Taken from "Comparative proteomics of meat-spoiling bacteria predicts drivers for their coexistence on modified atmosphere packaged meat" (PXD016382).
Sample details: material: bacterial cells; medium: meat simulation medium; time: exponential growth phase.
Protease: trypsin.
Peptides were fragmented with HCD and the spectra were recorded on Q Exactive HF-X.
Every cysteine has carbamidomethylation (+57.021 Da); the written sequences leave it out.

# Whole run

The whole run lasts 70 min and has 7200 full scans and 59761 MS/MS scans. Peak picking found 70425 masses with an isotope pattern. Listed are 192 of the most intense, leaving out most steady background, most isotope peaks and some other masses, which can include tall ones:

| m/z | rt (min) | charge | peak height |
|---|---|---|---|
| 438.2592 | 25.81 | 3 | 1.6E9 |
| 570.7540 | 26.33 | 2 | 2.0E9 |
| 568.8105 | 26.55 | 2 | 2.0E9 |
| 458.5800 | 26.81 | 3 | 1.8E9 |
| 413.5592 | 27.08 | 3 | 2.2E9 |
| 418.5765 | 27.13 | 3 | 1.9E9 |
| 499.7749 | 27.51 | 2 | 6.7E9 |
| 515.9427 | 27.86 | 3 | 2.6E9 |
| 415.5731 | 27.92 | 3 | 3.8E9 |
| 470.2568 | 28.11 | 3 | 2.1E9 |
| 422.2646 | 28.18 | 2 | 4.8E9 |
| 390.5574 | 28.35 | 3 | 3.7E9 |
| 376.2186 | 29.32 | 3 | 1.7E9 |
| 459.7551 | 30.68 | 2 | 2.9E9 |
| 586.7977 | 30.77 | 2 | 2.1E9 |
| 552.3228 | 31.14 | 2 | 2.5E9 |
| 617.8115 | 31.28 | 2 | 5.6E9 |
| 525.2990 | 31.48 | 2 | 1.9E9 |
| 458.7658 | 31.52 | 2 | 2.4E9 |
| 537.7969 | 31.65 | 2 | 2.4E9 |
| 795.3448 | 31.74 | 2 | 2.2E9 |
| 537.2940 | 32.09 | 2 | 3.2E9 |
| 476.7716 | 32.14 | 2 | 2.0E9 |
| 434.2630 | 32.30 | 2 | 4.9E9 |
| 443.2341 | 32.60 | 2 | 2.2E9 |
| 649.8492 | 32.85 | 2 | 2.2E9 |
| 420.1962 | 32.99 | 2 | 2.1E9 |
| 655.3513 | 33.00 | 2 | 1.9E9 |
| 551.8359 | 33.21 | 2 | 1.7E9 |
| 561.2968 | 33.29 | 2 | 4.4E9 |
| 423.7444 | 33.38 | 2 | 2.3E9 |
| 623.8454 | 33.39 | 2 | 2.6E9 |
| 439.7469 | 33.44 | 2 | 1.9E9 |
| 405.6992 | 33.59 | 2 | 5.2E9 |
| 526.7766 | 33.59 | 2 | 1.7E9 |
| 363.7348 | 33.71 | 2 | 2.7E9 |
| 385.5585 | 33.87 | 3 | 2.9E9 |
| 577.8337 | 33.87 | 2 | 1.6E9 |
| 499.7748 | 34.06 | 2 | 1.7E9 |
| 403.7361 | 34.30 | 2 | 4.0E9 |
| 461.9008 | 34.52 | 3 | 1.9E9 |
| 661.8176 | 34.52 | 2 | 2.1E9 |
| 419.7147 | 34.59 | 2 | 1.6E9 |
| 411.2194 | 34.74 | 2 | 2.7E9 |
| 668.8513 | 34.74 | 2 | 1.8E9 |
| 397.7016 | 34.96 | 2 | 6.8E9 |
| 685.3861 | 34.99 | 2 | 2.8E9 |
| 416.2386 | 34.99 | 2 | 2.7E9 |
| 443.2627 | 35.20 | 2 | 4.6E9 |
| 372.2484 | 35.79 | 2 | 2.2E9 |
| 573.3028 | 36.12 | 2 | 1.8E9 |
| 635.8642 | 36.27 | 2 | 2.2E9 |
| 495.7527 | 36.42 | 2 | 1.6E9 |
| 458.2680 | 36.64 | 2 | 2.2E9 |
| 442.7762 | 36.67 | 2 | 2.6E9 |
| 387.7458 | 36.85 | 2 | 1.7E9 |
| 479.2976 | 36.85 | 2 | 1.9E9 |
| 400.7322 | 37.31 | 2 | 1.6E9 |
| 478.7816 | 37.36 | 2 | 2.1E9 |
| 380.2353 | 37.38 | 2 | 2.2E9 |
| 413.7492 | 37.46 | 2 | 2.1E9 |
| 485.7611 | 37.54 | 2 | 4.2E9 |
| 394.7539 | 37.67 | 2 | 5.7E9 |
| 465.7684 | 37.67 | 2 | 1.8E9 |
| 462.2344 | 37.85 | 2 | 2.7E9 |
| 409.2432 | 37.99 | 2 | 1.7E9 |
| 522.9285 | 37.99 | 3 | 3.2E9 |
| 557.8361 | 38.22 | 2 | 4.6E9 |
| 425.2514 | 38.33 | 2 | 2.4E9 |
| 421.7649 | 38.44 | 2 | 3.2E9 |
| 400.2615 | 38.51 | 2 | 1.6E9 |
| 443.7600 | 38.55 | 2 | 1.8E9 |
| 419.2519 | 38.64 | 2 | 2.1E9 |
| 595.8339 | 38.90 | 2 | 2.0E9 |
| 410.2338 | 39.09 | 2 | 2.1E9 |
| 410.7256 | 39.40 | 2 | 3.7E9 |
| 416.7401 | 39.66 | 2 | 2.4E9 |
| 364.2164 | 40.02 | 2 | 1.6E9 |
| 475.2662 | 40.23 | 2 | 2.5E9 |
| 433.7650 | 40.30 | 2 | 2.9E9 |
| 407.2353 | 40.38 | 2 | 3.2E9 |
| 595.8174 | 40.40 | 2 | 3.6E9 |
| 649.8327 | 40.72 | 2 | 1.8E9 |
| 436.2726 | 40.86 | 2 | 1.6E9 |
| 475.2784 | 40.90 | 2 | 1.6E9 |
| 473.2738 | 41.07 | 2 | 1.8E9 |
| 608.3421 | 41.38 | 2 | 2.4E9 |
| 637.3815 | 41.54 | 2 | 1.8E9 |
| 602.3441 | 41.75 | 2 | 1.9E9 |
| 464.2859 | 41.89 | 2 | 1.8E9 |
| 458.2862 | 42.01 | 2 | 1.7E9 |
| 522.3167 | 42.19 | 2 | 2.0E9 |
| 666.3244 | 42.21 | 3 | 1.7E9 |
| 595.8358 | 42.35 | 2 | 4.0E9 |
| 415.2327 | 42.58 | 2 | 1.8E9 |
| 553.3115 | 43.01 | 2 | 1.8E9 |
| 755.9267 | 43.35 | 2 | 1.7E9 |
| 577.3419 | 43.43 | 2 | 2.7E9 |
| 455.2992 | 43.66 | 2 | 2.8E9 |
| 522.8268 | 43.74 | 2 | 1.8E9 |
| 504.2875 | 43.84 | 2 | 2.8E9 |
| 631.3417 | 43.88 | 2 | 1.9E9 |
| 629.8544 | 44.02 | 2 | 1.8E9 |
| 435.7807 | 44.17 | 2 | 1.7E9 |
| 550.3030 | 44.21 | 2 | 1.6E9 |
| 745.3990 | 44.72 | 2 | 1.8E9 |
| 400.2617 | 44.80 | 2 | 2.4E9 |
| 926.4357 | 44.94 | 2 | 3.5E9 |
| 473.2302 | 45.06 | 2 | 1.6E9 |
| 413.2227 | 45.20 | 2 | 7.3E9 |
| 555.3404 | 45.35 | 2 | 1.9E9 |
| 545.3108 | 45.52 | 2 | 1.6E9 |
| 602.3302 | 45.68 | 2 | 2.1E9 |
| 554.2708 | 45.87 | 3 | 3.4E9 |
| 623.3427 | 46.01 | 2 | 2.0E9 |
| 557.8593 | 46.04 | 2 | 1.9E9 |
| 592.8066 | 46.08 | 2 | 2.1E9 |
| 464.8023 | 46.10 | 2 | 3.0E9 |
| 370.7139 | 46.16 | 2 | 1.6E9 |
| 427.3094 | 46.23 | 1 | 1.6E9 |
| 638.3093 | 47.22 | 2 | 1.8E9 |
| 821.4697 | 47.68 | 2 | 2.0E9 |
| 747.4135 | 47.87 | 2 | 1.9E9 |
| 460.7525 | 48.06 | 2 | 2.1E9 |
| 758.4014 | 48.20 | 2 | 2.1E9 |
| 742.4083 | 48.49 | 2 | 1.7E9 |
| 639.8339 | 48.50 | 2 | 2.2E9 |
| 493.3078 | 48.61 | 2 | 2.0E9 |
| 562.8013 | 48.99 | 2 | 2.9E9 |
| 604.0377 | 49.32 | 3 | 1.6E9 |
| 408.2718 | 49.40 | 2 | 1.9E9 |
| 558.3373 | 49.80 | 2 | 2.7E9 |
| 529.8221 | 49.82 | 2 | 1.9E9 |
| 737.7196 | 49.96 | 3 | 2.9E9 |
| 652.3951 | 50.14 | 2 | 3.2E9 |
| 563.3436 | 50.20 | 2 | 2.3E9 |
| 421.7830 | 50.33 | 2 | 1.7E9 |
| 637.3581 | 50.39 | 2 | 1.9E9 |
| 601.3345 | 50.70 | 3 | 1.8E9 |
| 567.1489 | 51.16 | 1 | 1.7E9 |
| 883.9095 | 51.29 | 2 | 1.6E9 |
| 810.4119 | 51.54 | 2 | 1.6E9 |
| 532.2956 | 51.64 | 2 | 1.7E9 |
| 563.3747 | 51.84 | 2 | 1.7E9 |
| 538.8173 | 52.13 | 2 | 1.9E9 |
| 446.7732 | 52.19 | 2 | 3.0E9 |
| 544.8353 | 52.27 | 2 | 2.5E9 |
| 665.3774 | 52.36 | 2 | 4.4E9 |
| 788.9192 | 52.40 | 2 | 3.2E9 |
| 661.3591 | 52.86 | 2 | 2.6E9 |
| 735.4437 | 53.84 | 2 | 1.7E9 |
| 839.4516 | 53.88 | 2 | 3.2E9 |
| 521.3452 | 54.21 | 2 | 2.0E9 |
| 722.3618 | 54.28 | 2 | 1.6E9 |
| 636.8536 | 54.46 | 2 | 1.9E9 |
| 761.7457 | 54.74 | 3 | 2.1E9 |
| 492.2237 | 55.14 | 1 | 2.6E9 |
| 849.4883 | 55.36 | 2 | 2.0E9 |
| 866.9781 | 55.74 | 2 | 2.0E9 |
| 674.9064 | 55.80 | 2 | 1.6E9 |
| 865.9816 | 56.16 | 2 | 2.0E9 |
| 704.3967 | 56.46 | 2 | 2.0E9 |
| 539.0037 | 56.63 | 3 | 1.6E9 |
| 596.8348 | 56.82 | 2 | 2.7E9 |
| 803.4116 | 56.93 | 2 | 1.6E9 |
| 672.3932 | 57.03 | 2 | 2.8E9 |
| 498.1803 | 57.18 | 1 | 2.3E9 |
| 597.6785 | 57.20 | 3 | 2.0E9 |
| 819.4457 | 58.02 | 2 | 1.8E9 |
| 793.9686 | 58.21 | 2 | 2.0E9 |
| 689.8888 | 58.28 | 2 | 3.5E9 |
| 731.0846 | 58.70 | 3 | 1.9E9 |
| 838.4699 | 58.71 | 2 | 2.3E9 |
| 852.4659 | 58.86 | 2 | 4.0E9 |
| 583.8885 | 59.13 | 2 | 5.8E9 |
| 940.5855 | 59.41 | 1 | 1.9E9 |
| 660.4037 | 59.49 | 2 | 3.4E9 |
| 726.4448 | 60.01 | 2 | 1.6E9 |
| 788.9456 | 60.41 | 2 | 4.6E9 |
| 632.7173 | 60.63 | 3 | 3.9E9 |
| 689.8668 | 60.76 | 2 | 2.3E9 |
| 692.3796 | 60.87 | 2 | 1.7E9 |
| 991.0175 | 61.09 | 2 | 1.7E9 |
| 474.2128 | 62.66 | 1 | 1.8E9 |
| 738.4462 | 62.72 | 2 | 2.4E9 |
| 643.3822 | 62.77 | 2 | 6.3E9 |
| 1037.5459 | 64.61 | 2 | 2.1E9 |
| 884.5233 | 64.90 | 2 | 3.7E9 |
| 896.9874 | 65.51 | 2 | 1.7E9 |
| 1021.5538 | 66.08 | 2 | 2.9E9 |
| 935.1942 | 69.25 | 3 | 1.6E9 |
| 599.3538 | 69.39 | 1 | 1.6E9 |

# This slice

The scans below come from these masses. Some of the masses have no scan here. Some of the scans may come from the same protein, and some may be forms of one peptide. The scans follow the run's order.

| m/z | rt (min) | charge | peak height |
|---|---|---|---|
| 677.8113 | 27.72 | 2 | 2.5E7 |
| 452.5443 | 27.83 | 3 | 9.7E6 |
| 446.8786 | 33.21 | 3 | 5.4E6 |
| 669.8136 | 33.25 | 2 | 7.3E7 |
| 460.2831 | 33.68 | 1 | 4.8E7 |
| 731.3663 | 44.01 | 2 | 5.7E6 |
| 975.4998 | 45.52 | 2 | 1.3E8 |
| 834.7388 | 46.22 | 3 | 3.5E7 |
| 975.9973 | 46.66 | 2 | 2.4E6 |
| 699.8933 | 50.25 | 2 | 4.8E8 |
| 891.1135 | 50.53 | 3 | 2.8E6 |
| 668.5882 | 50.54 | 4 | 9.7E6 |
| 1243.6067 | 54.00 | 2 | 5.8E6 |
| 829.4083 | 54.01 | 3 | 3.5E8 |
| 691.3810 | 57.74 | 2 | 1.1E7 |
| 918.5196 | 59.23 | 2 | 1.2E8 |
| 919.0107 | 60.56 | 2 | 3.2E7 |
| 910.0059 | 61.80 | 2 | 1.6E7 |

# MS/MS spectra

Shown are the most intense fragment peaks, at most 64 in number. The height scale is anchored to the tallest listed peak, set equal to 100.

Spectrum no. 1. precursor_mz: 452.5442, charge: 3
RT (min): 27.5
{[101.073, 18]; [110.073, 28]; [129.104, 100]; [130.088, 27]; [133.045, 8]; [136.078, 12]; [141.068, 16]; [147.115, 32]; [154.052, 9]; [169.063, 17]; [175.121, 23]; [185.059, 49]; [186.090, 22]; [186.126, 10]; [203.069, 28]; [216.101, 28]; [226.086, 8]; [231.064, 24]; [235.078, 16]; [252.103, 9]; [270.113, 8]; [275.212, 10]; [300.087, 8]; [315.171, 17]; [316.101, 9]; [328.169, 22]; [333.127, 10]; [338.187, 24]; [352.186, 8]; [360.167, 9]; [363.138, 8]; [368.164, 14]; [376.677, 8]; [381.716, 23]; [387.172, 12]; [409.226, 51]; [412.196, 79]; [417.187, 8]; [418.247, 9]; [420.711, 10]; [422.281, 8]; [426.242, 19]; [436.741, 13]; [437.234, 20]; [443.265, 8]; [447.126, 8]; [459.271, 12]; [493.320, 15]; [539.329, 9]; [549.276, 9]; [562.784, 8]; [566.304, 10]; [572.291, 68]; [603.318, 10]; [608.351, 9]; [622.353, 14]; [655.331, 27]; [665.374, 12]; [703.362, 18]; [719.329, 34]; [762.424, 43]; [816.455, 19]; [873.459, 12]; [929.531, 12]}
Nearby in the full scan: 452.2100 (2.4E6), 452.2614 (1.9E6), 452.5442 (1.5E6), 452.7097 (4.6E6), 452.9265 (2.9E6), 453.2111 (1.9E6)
What each peak is:
ion	m/z
y1 +K	147.115
y2 +K	275.212
y3 +F	422.281
y4 +A	493.320
y5 +D	608.351
y6 +G	665.374
y7 +P	762.424
y7^2	381.716
y10^2 +SM[Oxidation]Q	562.784
b2 +DD	231.064
y1-H2O	129.104
y1-NH3	130.088
y8-NH3	873.459
y8-H2O^2	436.741
y8-NH3^2	437.234
b3-H2O	300.087
b4-H2O	447.126
a2	203.069
int(PGD)	270.113
int(SM[Oxidation]Q)	363.138
Imm-Q	101.073
What it could be:
  DDSM[Oxidation]QPGDAFKK with an M+1 precursor (0.99)

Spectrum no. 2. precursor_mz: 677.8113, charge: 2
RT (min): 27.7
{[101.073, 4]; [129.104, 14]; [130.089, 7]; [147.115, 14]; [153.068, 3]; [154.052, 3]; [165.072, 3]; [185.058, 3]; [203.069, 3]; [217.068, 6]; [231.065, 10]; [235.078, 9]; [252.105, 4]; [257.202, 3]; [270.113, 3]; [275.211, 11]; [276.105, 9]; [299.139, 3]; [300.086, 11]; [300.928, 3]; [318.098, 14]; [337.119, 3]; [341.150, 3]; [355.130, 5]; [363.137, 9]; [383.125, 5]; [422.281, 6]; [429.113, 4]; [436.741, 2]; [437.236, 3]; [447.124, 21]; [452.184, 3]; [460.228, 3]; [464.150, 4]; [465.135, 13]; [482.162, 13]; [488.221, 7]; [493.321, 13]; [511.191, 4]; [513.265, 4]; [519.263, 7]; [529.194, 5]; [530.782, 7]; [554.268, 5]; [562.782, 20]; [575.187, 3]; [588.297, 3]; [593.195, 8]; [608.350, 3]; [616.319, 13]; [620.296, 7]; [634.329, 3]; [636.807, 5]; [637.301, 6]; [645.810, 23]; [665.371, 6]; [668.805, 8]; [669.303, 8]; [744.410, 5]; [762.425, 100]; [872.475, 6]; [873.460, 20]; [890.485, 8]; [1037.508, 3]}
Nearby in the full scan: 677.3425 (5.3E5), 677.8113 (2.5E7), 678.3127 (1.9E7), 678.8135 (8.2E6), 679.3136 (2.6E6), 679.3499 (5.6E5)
What each peak is:
ion	m/z
y1 +K	147.115
y2 +K	275.211
y3 +F	422.281
y4 +A	493.321
y5 +D	608.350
y6 +G	665.371
y7 +P	762.425
y8 +Q	890.485
y9^2 +M[Oxidation]	519.263
y10^2 +S	562.782
y11^2 +D	620.296
b2 +DD	231.065
b3 +S	318.098
b4 +M[Oxidation]	465.135
b5 +Q	593.195
y1-H2O	129.104
y1-NH3	130.089
y2-H2O	257.202
y7-H2O	744.410
y8-H2O	872.475
y8-NH3	873.460
y8-H2O^2	436.741
y8-NH3^2	437.236
y10-CH4SO^2	530.782
y10-NH3^2	554.268
y11-CH4SO^2	588.297
b3-H2O	300.086
b4-H2O	447.124
b5-CH4SO	529.194
b5-H2O	575.187
a2	203.069
p-CH4SO^2	645.810
p-H2O^2	668.805
p-NH3^2	669.303
int(SM[Oxidation]-H2O)	217.068
int(SM[Oxidation])	235.078
int(PGD)	270.113
int(M[Oxidation]Q)	276.105
int(PGDA)	341.150
int(SM[Oxidation]Q)	363.137
int(PGDAF)	488.221
int(PGDAFK)	616.319
Imm-Q	101.073
What it could be:
  DDSM[Oxidation]QPGDAFKK (0.99)

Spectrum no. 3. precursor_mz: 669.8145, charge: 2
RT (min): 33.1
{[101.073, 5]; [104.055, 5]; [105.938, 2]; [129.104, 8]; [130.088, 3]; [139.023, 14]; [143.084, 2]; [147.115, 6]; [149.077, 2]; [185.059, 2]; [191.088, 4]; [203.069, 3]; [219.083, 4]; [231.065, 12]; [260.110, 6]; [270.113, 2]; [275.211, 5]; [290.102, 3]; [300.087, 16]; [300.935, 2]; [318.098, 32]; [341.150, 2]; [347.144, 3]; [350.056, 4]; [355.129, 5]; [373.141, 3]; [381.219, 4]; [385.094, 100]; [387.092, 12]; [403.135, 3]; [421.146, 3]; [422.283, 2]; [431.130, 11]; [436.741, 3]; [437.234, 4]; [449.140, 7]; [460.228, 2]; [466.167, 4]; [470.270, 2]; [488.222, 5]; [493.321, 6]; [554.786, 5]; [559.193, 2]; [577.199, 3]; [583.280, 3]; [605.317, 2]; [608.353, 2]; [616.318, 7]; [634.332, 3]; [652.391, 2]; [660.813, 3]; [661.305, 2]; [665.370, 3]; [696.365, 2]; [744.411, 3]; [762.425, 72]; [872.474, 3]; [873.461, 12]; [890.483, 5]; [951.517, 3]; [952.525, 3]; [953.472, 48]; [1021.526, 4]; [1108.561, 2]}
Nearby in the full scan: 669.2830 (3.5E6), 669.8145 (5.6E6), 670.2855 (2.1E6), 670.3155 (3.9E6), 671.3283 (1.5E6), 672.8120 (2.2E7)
Compared with scan 2, this peptide measures about 15.99 Da lighter. The peaks in common include scan 2's y1, y2, y3, y4, y5, y6, y7 and y8. Shifted by that mass, divided by the ion's charge: scan 2's b4 to 449.140, b5 to 577.199, y10^2 to 554.786.
What each peak is:
ion	m/z
y1 +K	147.115
y2 +K	275.211
y3 +F	422.283
y4 +A	493.321
y5 +D	608.353
y6 +G	665.370
y7 +P	762.425
y8 +Q	890.483
y9 +M	1021.526
y10 +S	1108.561
y10^2	554.786
b2 +DD	231.065
b3 +S	318.098
b4 +M	449.140
b5 +Q	577.199
y1-H2O	129.104
y1-NH3	130.088
y7-H2O	744.411
y8-H2O	872.474
y8-NH3	873.461
y8-H2O^2	436.741
y8-NH3^2	437.234
b3-H2O	300.087
b4-H2O	431.130
b5-H2O	559.193
a2	203.069
a3	290.102
a4	421.146
p-H2O^2	660.813
p-NH3^2	661.305
int(SM-CO)	191.088
int(SM)	219.083
int(MQ)	260.110
int(PGD)	270.113
int(PGDA)	341.150
int(SMQ)	347.144
int(PGDAF)	488.222
int(PGDAFK)	616.318
Imm-Q	101.073
Imm-M	104.055
What it could be:
  DDSMQPGDAFKK (0.99)

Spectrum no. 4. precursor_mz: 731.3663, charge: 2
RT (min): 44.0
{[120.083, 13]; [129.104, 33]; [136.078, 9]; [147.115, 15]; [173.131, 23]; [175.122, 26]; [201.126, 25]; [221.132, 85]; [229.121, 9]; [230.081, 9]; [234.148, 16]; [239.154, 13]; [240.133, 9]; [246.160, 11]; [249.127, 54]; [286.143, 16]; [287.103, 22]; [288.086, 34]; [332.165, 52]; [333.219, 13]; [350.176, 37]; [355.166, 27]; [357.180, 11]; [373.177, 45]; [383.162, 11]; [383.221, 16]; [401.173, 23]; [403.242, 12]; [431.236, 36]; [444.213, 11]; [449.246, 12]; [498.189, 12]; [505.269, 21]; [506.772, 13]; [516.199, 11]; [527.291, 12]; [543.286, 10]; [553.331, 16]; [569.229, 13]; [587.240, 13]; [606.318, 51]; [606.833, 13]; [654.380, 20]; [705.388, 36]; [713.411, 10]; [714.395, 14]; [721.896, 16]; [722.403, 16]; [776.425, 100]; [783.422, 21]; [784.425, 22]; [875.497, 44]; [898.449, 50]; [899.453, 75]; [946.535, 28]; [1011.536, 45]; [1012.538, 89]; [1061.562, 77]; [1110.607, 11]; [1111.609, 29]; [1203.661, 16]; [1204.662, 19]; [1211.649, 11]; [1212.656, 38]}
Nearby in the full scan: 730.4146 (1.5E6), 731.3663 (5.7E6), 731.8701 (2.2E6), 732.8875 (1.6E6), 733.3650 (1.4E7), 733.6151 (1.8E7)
What each peak is:
ion	m/z
y1 +K	147.115
y2 +S	234.148
y3 +V	333.219
y5 +GD	505.269
y6 +T	606.318
y7 +V	705.388
y8 +A	776.425
y9 +V	875.497
y10 +A	946.535
y11 +D	1061.562
b3 +DN[Deamidated]G	288.086
b4 +I	401.173
b5 +D	516.199
b6 +A	587.240
y1-H2O	129.104
b4-H2O	383.162
b5-H2O	498.189
b6-H2O	569.229
a4	373.177
int(N[Deamidated]GI)	286.143
int(GIDA)	357.180
What it could be:
  DN[Deamidated]GIDAVAVTGDVSK (0.85)

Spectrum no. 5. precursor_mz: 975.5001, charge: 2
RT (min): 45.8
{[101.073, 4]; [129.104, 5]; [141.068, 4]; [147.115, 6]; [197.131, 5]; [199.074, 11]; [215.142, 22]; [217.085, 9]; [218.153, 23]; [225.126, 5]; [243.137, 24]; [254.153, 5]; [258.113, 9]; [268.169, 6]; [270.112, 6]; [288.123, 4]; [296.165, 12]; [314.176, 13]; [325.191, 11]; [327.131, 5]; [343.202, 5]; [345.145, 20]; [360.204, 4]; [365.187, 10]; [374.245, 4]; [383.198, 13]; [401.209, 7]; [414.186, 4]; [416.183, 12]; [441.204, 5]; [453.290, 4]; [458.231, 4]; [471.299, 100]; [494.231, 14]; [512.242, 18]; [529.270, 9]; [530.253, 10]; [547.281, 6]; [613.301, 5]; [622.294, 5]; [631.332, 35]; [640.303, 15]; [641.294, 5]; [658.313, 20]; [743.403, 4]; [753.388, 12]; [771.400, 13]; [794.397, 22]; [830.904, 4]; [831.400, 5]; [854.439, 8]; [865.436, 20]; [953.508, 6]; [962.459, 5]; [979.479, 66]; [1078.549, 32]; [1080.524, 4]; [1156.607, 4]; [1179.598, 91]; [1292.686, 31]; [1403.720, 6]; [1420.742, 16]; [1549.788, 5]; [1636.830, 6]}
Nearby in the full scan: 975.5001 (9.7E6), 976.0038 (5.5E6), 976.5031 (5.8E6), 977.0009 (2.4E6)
What each peak is:
ion	m/z
y1 +K	147.115
y2 +A	218.153
y4 +GV	374.245
y5 +P	471.299
y6 +C	631.332
y7 +Y	794.397
y8 +A	865.436
y9 +N	979.479
y10 +V	1078.549
y11 +T	1179.598
y12 +I	1292.686
y13 +Q	1420.742
y14 +E	1549.788
y15 +S	1636.830
y16^2 +A	854.439
b2 +EL	243.137
b3 +A	314.176
b4 +S	401.209
b5 +E	530.253
b6 +Q	658.313
b7 +I	771.400
b11	1156.607
y1-H2O	129.104
y9-NH3	962.459
y13-NH3	1403.720
b2-H2O	225.126
b3-H2O	296.165
b4-H2O	383.198
b5-H2O	512.242
b6-H2O	640.303
b7-H2O	753.388
b9-H2O	953.508
a2	215.142
a7	743.403
int(SE-H2O)	199.074
int(SE)	217.085
int(PGV)	254.153
int(EQ)	258.113
int(ASE-H2O)	270.112
int(ASE)	288.123
int(PGVA)	325.191
int(QIT)	343.202
int(SEQ)	345.145
int(CPGV)	414.186
int(ASEQ)	416.183
int(SEQI)	458.231
Imm-Q	101.073
What it could be:
  ELASEQITVNAYCPGVAK (0.99)

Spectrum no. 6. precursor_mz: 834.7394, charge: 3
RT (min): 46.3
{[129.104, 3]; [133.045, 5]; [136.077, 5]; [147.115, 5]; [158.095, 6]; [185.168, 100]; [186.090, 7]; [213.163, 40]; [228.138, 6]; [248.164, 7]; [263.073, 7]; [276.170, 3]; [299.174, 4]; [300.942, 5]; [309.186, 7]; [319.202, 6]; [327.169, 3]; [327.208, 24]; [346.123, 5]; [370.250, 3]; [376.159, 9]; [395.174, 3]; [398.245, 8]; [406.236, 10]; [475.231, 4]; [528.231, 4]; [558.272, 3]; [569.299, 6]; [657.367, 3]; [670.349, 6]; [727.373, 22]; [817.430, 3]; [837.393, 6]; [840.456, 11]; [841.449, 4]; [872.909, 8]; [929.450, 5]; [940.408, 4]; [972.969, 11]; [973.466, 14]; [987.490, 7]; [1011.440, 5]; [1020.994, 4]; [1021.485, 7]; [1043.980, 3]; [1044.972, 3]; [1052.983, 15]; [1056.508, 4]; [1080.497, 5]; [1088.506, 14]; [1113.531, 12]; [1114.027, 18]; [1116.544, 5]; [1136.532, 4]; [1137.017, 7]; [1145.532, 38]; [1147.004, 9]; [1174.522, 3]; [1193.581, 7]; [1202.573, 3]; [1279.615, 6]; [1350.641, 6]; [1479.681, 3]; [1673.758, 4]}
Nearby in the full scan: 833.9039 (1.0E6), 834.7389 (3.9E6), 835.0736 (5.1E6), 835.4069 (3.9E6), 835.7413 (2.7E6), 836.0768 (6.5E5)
What each peak is:
ion	m/z
y1 +K	147.115
y2 +T	248.164
y3 +A	319.202
y4 +S	406.236
y5 +Y	569.299
y6 +T	670.349
y7 +G	727.373
y8 +L	840.456
y9 +M[Oxidation]	987.490
y10 +E	1116.544
y11 +Y	1279.615
y12 +A	1350.641
y13 +E	1479.681
y15 +GH	1673.758
y15^2	837.393
y16^2 +A	872.909
y17^2 +I	929.450
y18^2 +S	972.969
y19^2 +C	1052.983
y20^2 +A	1088.506
y21^2 +N	1145.532
b2 +VI	213.163
b3 +N	327.208
b4 +A	398.245
b5 +C	558.272
y1-H2O	129.104
y6-NH3^2	327.169
y19-H2O^2	1043.980
y20-CH4SO^2	1056.508
y21-CH4SO^2	1113.531
y21-H2O^2	1136.532
y21-NH3^2	1137.017
a2	185.168
a4	370.250
int(NA-CO)	158.095
int(NA)	186.090
int(IN)	228.138
int(INA)	299.174
int(NAC)	346.123
int(AGHE)	395.174
Imm-C(cam)	133.045
Imm-Y	136.077
y18^2 iso1	973.466
y21-CH4SO^2 iso1	1114.027
What it could be:
  VINACSIAGHEAYEM[Oxidation]LGTYSATK (0.99)

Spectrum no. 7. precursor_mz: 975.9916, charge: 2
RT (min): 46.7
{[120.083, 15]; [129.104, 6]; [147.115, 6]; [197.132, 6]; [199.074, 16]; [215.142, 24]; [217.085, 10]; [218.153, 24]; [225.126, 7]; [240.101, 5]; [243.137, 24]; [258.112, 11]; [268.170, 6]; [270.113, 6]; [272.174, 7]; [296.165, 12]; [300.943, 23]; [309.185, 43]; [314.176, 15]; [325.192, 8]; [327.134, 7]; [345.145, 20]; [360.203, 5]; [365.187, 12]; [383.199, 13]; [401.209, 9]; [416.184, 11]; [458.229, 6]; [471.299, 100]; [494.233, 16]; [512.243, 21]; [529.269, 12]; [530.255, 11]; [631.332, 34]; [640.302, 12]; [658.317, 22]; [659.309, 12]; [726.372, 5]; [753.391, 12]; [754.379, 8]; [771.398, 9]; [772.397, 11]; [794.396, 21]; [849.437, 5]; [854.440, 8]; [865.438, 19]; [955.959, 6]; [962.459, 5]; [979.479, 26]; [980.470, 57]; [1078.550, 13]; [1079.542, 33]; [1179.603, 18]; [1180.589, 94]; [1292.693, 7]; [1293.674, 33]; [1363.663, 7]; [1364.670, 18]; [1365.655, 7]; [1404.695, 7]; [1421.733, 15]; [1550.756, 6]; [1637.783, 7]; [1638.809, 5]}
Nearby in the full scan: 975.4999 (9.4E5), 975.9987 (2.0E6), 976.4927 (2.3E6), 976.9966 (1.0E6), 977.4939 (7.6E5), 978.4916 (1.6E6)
Compared with scan 5, the neutral mass is about 0.98 Da heavier. The peaks in common include that scan's b6, b7, y1, y2, y5, y6, y7 and y8. Moved by the same mass: that scan's y9 to 980.470, y10 to 1079.542, y11 to 1180.589, y12 to 1293.674, y13 to 1421.733.
What each peak is:
ion	m/z
y1 +K	147.115
y2 +A	218.153
y5 +PGV	471.299
y6 +C	631.332
y7 +Y	794.396
y8 +A	865.438
y9 +N[Deamidated]	980.470
y10 +V	1079.542
y11 +T	1180.589
y12 +I	1293.674
y13 +Q	1421.733
y14 +E	1550.756
y15 +S	1637.783
b2 +EL	243.137
b3 +A	314.176
b4 +S	401.209
b5 +E	530.255
b6 +Q	658.317
b7 +I	771.398
y1-H2O	129.104
y13-NH3	1404.695
b2-H2O	225.126
b3-H2O	296.165
b4-H2O	383.199
b5-H2O	512.243
b6-H2O	640.302
b7-H2O	753.391
b7-NH3	754.379
b8-H2O	854.440
a2	215.142
int(SE-H2O)	199.074
int(SE)	217.085
int(EQ-H2O)	240.101
int(EQ)	258.112
int(PGVA)	325.192
int(SEQ-H2O)	327.134
int(SEQ)	345.145
int(ASEQ)	416.184
int(SEQI)	458.229
What it could be:
  ELASEQITVN[Deamidated]AYCPGVAK (0.95)

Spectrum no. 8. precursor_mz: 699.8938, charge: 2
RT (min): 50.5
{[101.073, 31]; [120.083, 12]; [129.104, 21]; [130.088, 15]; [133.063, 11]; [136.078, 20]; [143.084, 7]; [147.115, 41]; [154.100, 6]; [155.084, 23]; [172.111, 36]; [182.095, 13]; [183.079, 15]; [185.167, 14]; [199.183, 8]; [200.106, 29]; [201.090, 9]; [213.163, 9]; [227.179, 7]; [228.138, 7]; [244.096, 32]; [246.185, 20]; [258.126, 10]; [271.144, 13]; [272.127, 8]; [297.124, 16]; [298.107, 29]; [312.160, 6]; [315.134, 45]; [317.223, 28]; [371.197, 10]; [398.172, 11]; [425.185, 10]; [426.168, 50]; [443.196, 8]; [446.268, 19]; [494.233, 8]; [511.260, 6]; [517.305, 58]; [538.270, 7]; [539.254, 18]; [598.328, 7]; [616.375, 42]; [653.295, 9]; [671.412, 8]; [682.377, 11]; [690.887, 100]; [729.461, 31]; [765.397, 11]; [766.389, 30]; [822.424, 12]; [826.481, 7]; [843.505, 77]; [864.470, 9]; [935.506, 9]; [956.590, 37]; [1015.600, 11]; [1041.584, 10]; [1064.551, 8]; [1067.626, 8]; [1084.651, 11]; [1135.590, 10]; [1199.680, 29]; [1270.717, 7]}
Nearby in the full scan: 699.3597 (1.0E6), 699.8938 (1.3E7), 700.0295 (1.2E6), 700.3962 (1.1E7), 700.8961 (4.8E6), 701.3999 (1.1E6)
What each peak is:
ion	m/z
y1 +K	147.115
y2 +V	246.185
y3 +A	317.223
y4 +E	446.268
y5 +A	517.305
y6 +V	616.375
y7 +L	729.461
y8 +N	843.505
y9 +L	956.590
y10 +Q	1084.651
y11 +D	1199.680
y12 +A	1270.717
b2 +QA	200.106
b3 +D	315.134
b4 +Q	443.196
y1-H2O	129.104
y1-NH3	130.088
y8-NH3	826.481
y10-NH3	1067.626
b2-H2O	182.095
b2-NH3	183.079
b3-H2O	297.124
b3-NH3	298.107
b4-H2O	425.185
b4-NH3	426.168
b5-H2O	538.270
b5-NH3	539.254
b6-NH3	653.295
b7-H2O	765.397
b7-NH3	766.389
b8-H2O	864.470
b9-H2O	935.506
b10-H2O	1064.551
b11-H2O	1135.590
a1	101.073
a2	172.111
p-H2O^2	690.887
int(LV-CO)	185.167
int(AE)	201.090
int(LV)	213.163
int(LN)	228.138
int(DQ)	244.096
int(AEA)	272.127
int(VAEA)	371.197
What it could be:
  QADQLNLVAEAVK (0.99)

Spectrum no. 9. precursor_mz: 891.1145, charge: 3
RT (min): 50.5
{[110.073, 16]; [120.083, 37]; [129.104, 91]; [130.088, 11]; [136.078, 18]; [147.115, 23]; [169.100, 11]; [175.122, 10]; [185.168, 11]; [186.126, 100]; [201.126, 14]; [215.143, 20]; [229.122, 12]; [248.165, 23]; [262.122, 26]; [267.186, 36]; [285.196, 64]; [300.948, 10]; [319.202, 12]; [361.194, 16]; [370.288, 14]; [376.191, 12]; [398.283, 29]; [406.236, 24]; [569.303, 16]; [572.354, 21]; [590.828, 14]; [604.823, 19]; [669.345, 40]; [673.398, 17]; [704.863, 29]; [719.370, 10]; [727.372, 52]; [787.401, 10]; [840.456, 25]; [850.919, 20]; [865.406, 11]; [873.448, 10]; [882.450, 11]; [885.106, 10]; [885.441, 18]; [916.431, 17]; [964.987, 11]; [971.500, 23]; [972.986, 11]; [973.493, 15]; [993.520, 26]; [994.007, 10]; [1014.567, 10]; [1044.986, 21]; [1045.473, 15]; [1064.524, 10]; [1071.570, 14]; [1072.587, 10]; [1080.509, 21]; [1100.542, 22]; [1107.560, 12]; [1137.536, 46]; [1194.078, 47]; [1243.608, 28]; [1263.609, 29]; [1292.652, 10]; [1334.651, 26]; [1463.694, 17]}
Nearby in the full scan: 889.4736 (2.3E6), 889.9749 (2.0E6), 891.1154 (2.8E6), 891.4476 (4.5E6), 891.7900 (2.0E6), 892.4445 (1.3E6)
Relative to scan 6, this peptide measures about 169.13 Da heavier. Recurring here: that scan's y1, y2, y3, y4, y5, y7 and y8. Shifted by that mass, divided by the ion's charge: that scan's y19^2 to 1137.536 (y21^2 here).
What each peak is:
ion	m/z
y1 +K	147.115
y2 +T	248.165
y3 +A	319.202
y4 +S	406.236
y5 +Y	569.303
y7 +GT	727.372
y8 +L	840.456
y9 +M	971.500
y10 +E	1100.542
y11 +Y	1263.609
y12 +A	1334.651
y13 +E	1463.694
y19^2	1044.986
y20^2 +A	1080.509
y21^2 +N	1137.536
y22^2 +I	1194.078
y23^2 +V	1243.608
b2 +GK	186.126
b3 +V	285.196
b4 +I	398.283
b11	1071.570
b12^2 +H	604.823
b13^2 +E	669.345
b14^2 +A	704.863
b16^2 +YE	850.919
b18^2 +ML	972.986
y1-H2O	129.104
y1-NH3	130.088
b2-NH3	169.100
b3-H2O	267.186
a4	370.288
p-H2O^3	885.106
p-NH3^3	885.441
int(SI)	201.126
Imm-H	110.073
Imm-Y	136.078
b18^2 iso1	973.493
What it could be:
  GKVINACSIAGHEAYEMLGTYSATK (0.99)

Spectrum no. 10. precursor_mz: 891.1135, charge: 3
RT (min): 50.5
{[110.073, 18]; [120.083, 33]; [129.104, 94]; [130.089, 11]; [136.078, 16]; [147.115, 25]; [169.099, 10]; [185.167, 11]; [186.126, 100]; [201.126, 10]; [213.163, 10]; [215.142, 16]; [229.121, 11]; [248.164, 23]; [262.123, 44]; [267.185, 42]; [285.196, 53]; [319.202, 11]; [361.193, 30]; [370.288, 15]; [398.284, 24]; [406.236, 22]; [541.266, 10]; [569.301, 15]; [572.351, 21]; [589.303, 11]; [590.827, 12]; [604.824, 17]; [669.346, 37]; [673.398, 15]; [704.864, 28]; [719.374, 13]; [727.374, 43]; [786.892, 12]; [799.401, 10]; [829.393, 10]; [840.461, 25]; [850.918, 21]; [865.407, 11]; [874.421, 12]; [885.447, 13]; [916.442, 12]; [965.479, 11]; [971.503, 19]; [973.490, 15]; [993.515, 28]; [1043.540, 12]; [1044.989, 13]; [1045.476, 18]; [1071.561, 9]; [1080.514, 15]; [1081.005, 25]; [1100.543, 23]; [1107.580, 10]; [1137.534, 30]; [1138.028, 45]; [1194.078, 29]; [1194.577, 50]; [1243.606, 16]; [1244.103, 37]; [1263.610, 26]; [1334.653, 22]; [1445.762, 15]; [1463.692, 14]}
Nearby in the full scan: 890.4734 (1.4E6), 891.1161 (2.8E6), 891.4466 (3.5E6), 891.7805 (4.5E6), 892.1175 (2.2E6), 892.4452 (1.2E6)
The same precursor as scan 9 and at about the same time. The peaks in common include that scan's y11, y12, y13, y19^2, y20^2, y21^2, y22^2 and y23^2.
What each peak is:
ion	m/z
y1 +K	147.115
y2 +T	248.164
y3 +A	319.202
y4 +S	406.236
y5 +Y	569.301
y7 +GT	727.374
y8 +L	840.461
y9 +M	971.503
y10 +E	1100.543
y11 +Y	1263.610
y12 +A	1334.653
y13 +E	1463.692
y15^2 +GH	829.393
y19^2	1044.989
y20^2 +A	1080.514
y21^2 +N	1137.534
y22^2 +I	1194.078
y23^2 +V	1243.606
b2 +GK	186.126
b3 +V	285.196
b4 +I	398.284
b12^2	604.824
b13^2 +E	669.346
b14^2 +A	704.864
b16^2 +YE	850.918
b17^2 +M	916.442
y1-H2O	129.104
y1-NH3	130.089
b2-NH3	169.099
b3-H2O	267.185
a4	370.288
int(VI-CO)	185.167
int(SI)	201.126
int(VI)	213.163
Imm-H	110.073
Imm-Y	136.078
y21^2 iso1	1138.028
y22^2 iso1	1194.577
y23^2 iso1	1244.103
What it could be:
  GKVINACSIAGHEAYEMLGTYSATK (0.99)

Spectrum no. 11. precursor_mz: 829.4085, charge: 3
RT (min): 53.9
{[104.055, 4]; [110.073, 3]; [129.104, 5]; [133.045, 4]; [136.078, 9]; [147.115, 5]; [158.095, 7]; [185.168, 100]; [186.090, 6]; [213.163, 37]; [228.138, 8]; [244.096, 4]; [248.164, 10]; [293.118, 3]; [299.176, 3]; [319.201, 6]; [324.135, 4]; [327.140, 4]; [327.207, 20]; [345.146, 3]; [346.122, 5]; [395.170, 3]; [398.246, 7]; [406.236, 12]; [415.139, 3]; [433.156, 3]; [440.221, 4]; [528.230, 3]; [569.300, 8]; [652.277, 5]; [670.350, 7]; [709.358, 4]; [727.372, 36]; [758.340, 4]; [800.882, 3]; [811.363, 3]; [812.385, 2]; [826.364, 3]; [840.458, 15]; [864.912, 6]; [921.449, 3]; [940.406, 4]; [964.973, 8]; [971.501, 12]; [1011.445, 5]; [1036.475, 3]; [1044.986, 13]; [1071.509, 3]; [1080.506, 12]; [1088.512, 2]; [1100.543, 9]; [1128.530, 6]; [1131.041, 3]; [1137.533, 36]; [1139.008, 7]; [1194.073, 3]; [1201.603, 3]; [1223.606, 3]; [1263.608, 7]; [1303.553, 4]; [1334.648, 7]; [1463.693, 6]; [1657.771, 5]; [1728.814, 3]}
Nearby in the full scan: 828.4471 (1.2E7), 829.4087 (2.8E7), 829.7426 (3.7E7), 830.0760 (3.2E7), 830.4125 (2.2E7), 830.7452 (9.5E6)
Against scan 6, this peptide measures about 15.99 Da lighter. The peaks in common include scan 6's y1, y2, y3, y4, y5, y6, y7 and y8. Moved by the same mass: that scan's y9 to 971.501, y10 to 1100.543, y11 to 1263.608, y12 to 1334.648, y13 to 1463.693.
What each peak is:
ion	m/z
y1 +K	147.115
y2 +T	248.164
y3 +A	319.201
y4 +S	406.236
y5 +Y	569.300
y6 +T	670.350
y7 +G	727.372
y8 +L	840.458
y9 +M	971.501
y10 +E	1100.543
y11 +Y	1263.608
y12 +A	1334.648
y13 +E	1463.693
y14^2 +H	800.882
y15 +G	1657.771
y16 +A	1728.814
y16^2	864.912
y17^2 +I	921.449
y18^2 +S	964.973
y19^2 +C	1044.986
y20^2 +A	1080.506
y21^2 +N	1137.533
y22^2 +I	1194.073
b2 +VI	213.163
b3 +N	327.207
b4 +A	398.246
b12	1223.606
y1-H2O	129.104
y7-H2O	709.358
y19-NH3^2	1036.475
y20-H2O^2	1071.509
y21-H2O^2	1128.530
a2	185.168
int(NA-CO)	158.095
int(NA)	186.090
int(IN)	228.138
int(YE)	293.118
int(INA)	299.176
int(GHE)	324.135
int(NAC)	346.122
int(AGHE)	395.170
int(NACS)	433.156
Imm-M	104.055
Imm-H	110.073
Imm-C(cam)	133.045
Imm-Y	136.078
What it could be:
  VINACSIAGHEAYEMLGTYSATK (0.99)

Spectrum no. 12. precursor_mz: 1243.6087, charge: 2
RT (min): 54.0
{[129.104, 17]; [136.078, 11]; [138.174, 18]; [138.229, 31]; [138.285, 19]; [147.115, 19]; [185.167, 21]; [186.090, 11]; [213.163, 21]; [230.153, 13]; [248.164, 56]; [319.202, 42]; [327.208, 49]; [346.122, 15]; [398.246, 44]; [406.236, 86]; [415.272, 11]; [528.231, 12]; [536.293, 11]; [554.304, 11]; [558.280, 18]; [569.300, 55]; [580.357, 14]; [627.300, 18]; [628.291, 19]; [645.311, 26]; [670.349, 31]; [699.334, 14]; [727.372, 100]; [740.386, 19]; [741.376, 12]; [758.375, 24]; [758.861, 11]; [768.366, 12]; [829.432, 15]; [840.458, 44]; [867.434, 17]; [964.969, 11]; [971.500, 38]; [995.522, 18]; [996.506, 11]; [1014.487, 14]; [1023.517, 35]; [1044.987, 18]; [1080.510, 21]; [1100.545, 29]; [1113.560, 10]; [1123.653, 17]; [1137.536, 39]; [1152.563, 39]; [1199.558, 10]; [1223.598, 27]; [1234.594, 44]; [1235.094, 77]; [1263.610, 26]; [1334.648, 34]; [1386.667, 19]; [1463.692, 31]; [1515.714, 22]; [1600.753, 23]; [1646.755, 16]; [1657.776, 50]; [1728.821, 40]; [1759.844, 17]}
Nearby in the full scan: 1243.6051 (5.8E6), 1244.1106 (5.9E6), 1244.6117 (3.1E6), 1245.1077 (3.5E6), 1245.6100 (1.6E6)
The same neutral mass as scan 11, at another charge and at about the same time. The peaks in common include scan 11's y12, y13, y15, y16, y18^2, y19^2, y20^2 and y21^2.
What each peak is:
ion	m/z
y1 +K	147.115
y2 +T	248.164
y3 +A	319.202
y4 +S	406.236
y5 +Y	569.300
y6 +T	670.349
y7 +G	727.372
y8 +L	840.458
y9 +M	971.500
y10 +E	1100.545
y11 +Y	1263.610
y12 +A	1334.648
y13 +E	1463.692
y14 +H	1600.753
y15 +G	1657.776
y16 +A	1728.821
y18^2 +SI	964.969
y19^2 +C	1044.987
y20^2 +A	1080.510
y21^2 +N	1137.536
b2 +VI	213.163
b3 +N	327.208
b4 +A	398.246
b5 +C	558.280
b6 +S	645.311
b8 +IA	829.432
b10 +GH	1023.517
b11 +E	1152.563
b12 +A	1223.598
b13 +Y	1386.667
b14 +E	1515.714
b15 +M	1646.755
b16 +L	1759.844
y1-H2O	129.104
y2-H2O	230.153
b6-H2O	627.300
b6-NH3	628.291
b7-H2O	740.386
b7-NH3	741.376
a2	185.167
a10	995.522
p-H2O^2	1234.594
p-NH3^2	1235.094
int(NA)	186.090
int(NAC)	346.122
Imm-Y	136.078
What it could be:
  VINACSIAGHEAYEMLGTYSATK (0.99)

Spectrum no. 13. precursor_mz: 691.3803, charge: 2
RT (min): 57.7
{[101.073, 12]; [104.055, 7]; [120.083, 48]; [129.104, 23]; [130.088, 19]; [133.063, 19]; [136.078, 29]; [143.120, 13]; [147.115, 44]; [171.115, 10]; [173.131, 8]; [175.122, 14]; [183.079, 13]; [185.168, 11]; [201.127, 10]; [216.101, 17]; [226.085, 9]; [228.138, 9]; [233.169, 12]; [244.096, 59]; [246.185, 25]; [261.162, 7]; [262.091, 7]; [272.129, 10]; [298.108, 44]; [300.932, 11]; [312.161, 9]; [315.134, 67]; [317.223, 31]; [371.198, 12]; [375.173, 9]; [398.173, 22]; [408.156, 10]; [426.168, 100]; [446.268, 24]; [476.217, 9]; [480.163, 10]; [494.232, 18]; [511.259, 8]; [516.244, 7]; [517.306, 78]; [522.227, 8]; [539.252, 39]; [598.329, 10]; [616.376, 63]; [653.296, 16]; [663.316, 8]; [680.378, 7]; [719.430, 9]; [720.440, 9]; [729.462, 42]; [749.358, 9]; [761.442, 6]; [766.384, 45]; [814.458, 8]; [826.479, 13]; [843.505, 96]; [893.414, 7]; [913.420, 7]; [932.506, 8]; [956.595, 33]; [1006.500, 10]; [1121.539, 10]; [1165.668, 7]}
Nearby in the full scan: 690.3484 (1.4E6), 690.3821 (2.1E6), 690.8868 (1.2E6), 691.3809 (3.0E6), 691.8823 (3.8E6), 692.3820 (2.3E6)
Relative to scan 8, the neutral mass is about 17.03 Da lighter. The peaks in common include that scan's y2, y3, y4, y5, y6, y7, y8 and y9. Moved by the same mass: that scan's b2 to 183.079, b3 to 298.108, b4 to 426.168.
What each peak is:
ion	m/z
y1 +K	147.115
y2 +V	246.185
y3 +A	317.223
y4 +E	446.268
y5 +A	517.306
y6 +V	616.376
y7 +L	729.462
y8 +N	843.505
y9 +L	956.595
b2 +[Gln->pyro-Glu]-QA	183.079
b3 +D	298.108
b4 +Q	426.168
b5 +L	539.252
b6 +N	653.296
b7 +L	766.384
y1-H2O	129.104
y1-NH3	130.088
y8-NH3	826.479
b4-H2O	408.156
b5-NH3	522.227
b7-NH3	749.358
a4	398.173
a5	511.259
int(VA-CO)	143.120
int(VA)	171.115
int(DQ-CO)	216.101
int(LN)	228.138
int(DQ)	244.096
int(AEA)	272.129
int(ADQ)	315.134
int(VAEA)	371.198
Imm-Q	101.073
What it could be:
  [Gln->pyro-Glu]-QADQLNLVAEAVK (0.99)

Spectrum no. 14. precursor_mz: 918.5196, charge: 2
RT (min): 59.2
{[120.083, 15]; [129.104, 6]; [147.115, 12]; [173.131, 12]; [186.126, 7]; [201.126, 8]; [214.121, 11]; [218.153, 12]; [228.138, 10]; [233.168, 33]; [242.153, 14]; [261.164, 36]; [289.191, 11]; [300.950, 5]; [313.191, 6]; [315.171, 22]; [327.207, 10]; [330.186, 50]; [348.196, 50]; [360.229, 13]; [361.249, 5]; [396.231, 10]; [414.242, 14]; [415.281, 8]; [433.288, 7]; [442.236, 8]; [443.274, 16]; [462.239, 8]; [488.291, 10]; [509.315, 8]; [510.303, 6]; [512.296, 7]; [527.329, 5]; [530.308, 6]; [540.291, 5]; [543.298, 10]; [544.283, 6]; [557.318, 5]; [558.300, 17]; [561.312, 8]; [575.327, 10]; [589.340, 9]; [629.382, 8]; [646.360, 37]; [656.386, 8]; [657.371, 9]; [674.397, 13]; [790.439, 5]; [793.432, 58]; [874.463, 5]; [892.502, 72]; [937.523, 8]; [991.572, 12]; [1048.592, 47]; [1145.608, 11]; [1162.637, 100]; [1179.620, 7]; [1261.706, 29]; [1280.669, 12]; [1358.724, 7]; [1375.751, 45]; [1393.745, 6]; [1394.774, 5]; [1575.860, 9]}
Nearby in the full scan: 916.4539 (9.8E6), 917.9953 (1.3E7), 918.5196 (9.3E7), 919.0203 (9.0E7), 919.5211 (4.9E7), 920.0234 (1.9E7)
What each peak is:
ion	m/z
y1 +K	147.115
y2 +A	218.153
y3 +A	289.191
y4 +A	360.229
y5 +Q	488.291
y6 +T	589.340
y7 +G	646.360
y8 +F	793.432
y9 +V	892.502
y10 +V	991.572
y11 +G	1048.592
y12 +N	1162.637
y13 +V	1261.706
y14 +N	1375.751
y16 +SI	1575.860
b2 +LF	261.164
b3 +S	348.196
b5 +IN	575.327
b6 +V	674.397
y1-H2O	129.104
y2-NH3	201.126
y12-NH3	1145.608
y14-NH3	1358.724
b3-H2O	330.186
b4-H2O	443.274
b5-H2O	557.318
b5-NH3	558.300
b6-H2O	656.386
b6-NH3	657.371
a2	233.168
int(NV-CO)	186.126
int(NV)	214.121
int(IN)	228.138
int(SIN)	315.171
int(INV)	327.207
int(SINV)	414.242
int(FSIN)	462.239
Imm-F	120.083
What it could be:
  LFSINVNGVVFGTQAAAK (0.99)
Likely also present: GALAELTNQFDSNLTIK (2+, m/z 918.00): b3 242.153, b4 313.191, y3 361.249, b5 442.236, y7 790.439, y10 1179.620, y11 1280.669, y12 1393.745

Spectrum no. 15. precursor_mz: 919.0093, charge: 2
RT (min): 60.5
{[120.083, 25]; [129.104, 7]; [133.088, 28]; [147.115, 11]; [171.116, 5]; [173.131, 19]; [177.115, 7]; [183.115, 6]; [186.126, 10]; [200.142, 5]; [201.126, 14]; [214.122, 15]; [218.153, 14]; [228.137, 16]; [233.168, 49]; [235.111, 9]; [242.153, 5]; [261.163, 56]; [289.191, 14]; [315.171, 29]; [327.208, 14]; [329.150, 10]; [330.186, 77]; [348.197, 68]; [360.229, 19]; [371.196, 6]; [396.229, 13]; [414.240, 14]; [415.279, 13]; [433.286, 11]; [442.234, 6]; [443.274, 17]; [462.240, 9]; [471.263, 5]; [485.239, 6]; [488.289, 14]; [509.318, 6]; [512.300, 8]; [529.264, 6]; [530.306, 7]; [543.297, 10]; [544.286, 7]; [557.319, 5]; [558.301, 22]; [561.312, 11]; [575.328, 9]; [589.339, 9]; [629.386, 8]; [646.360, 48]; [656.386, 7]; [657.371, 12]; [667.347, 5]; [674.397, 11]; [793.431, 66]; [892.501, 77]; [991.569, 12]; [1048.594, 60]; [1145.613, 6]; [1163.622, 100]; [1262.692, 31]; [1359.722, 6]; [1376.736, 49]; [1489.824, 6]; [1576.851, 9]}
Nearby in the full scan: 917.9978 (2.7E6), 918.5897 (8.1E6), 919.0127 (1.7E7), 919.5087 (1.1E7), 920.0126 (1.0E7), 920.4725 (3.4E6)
Against scan 14, the neutral mass is about 0.98 Da heavier. Recurring here: scan 14's y4, y5, y6, y7, y8, y9, y10 and y11. Shifted by that mass: that scan's y12 to 1163.622, y13 to 1262.692, y14 to 1376.736, y16 to 1576.851.
What each peak is:
ion	m/z
y1 +K	147.115
y2 +A	218.153
y3 +A	289.191
y4 +A	360.229
y5 +Q	488.289
y6 +T	589.339
y7 +G	646.360
y8 +F	793.431
y9 +V	892.501
y10 +V	991.569
y11 +G	1048.594
y12 +N[Deamidated]	1163.622
y13 +V	1262.692
y14 +N	1376.736
y15 +I	1489.824
y16 +S	1576.851
b2 +LF	261.163
b3 +S	348.197
b5 +IN	575.328
b6 +V	674.397
y1-H2O	129.104
y2-H2O	200.142
y2-NH3	201.126
y5-NH3	471.263
y12-H2O	1145.613
b3-H2O	330.186
b4-H2O	443.274
b5-H2O	557.319
b5-NH3	558.301
b6-H2O	656.386
b6-NH3	657.371
a2	233.168
int(NV-CO)	186.126
int(NV)	214.122
int(IN)	228.137
int(FS)	235.111
int(SIN)	315.171
int(INV)	327.208
int(NVN[Deamidated])	329.150
int(VN[Deamidated]GV)	371.196
int(SINV)	414.240
int(INVN[Deamidated])	442.234
int(FSIN)	462.240
Imm-F	120.083
What it could be:
  LFSINVN[Deamidated]GVVFGTQAAAK (0.99)

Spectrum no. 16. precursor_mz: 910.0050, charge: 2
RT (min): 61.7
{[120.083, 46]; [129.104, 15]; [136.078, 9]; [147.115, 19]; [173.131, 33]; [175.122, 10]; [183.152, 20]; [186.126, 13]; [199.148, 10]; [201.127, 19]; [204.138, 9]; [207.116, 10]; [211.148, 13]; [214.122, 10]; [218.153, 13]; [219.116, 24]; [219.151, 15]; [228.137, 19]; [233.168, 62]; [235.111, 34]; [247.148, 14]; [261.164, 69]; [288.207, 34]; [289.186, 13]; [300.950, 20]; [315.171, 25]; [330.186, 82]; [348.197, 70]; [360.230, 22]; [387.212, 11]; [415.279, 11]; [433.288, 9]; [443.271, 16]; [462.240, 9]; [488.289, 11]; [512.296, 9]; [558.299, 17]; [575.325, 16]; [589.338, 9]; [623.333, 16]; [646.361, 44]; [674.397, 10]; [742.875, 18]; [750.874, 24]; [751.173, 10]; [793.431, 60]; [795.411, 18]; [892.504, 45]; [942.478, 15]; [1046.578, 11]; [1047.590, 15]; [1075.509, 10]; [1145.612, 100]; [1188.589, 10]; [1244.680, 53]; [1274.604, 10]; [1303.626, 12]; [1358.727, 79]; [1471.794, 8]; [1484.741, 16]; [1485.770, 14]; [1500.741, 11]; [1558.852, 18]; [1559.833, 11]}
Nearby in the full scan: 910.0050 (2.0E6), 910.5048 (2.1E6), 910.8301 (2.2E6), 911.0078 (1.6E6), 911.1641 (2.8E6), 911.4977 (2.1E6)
Against scan 14, this peptide measures about 17.03 Da lighter. Recurring here: scan 14's y1, y2, y4, y5, y6, y7, y8 and y9. Shifted by that mass: that scan's y12 to 1145.612, y13 to 1244.680, y14 to 1358.727, y16 to 1558.852.
What each peak is:
ion	m/z
y1 +K	147.115
y2 +A	218.153
y4 +AA	360.230
y5 +Q	488.289
y6 +T	589.338
y7 +G	646.361
y8 +F	793.431
y9 +V	892.504
y12 +N[Ammonia-loss]GV	1145.612
y13 +V	1244.680
y14 +N	1358.727
y16 +SI	1558.852
b2 +LF	261.164
b3 +S	348.197
b5 +IN	575.325
b6 +V	674.397
y1-H2O	129.104
y2-NH3	201.127
b3-H2O	330.186
b4-H2O	443.271
b5-NH3	558.299
a2	233.168
int(NV-CO)	186.126
int(VV)	199.148
int(FS-CO)	207.116
int(NV)	214.122
int(VF-CO)	219.151
int(IN)	228.137
int(FS)	235.111
int(VF)	247.148
int(SIN)	315.171
int(FSIN)	462.240
Imm-F	120.083
What it could be:
  LFSINVN[Ammonia-loss]GVVFGTQAAAK (0.70)

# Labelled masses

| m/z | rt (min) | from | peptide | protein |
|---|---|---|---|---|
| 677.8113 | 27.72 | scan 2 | DDSM[Oxidation]QPGDAFKK | butA |
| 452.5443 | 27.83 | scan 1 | DDSM[Oxidation]QPGDAFKK with an M+1 precursor | butA |
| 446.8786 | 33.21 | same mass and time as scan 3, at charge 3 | DDSMQPGDAFKK | butA |
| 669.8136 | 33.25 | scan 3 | DDSMQPGDAFKK | butA |
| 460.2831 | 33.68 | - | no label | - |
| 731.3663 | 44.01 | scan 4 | DN[Deamidated]GIDAVAVTGDVSK | butA |
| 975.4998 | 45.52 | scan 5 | ELASEQITVNAYCPGVAK | butA |
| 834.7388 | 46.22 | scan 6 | VINACSIAGHEAYEM[Oxidation]LGTYSATK | butA |
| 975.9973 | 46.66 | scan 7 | ELASEQITVN[Deamidated]AYCPGVAK | butA |
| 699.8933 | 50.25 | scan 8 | QADQLNLVAEAVK | butA |
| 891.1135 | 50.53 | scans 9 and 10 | GKVINACSIAGHEAYEMLGTYSATK | butA |
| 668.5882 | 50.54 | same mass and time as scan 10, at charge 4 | GKVINACSIAGHEAYEMLGTYSATK | butA |
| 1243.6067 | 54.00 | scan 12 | VINACSIAGHEAYEMLGTYSATK | butA |
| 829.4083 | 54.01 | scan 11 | VINACSIAGHEAYEMLGTYSATK | butA |
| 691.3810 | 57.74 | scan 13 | [Gln->pyro-Glu]-QADQLNLVAEAVK | butA |
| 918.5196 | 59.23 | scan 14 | LFSINVNGVVFGTQAAAK | butA |
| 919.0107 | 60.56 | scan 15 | LFSINVN[Deamidated]GVVFGTQAAAK | butA |
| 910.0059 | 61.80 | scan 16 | LFSINVN[Ammonia-loss]GVVFGTQAAAK (uncertain) | butA, if the peptide is right |

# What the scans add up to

- Scans 1, 2, 3, 4, 5, 6, 7, 8, 9, 10, 11, 12, 13, 14 and 15: 7 peptides of diacetyl reductase [(S)-acetoin forming] (butA, A0A2X0Q8Y0). These scans cover residues 48-75, 106-123, 132-156, 169-186 and 201-212 of its 257 residues. Scan 16 may belong here too.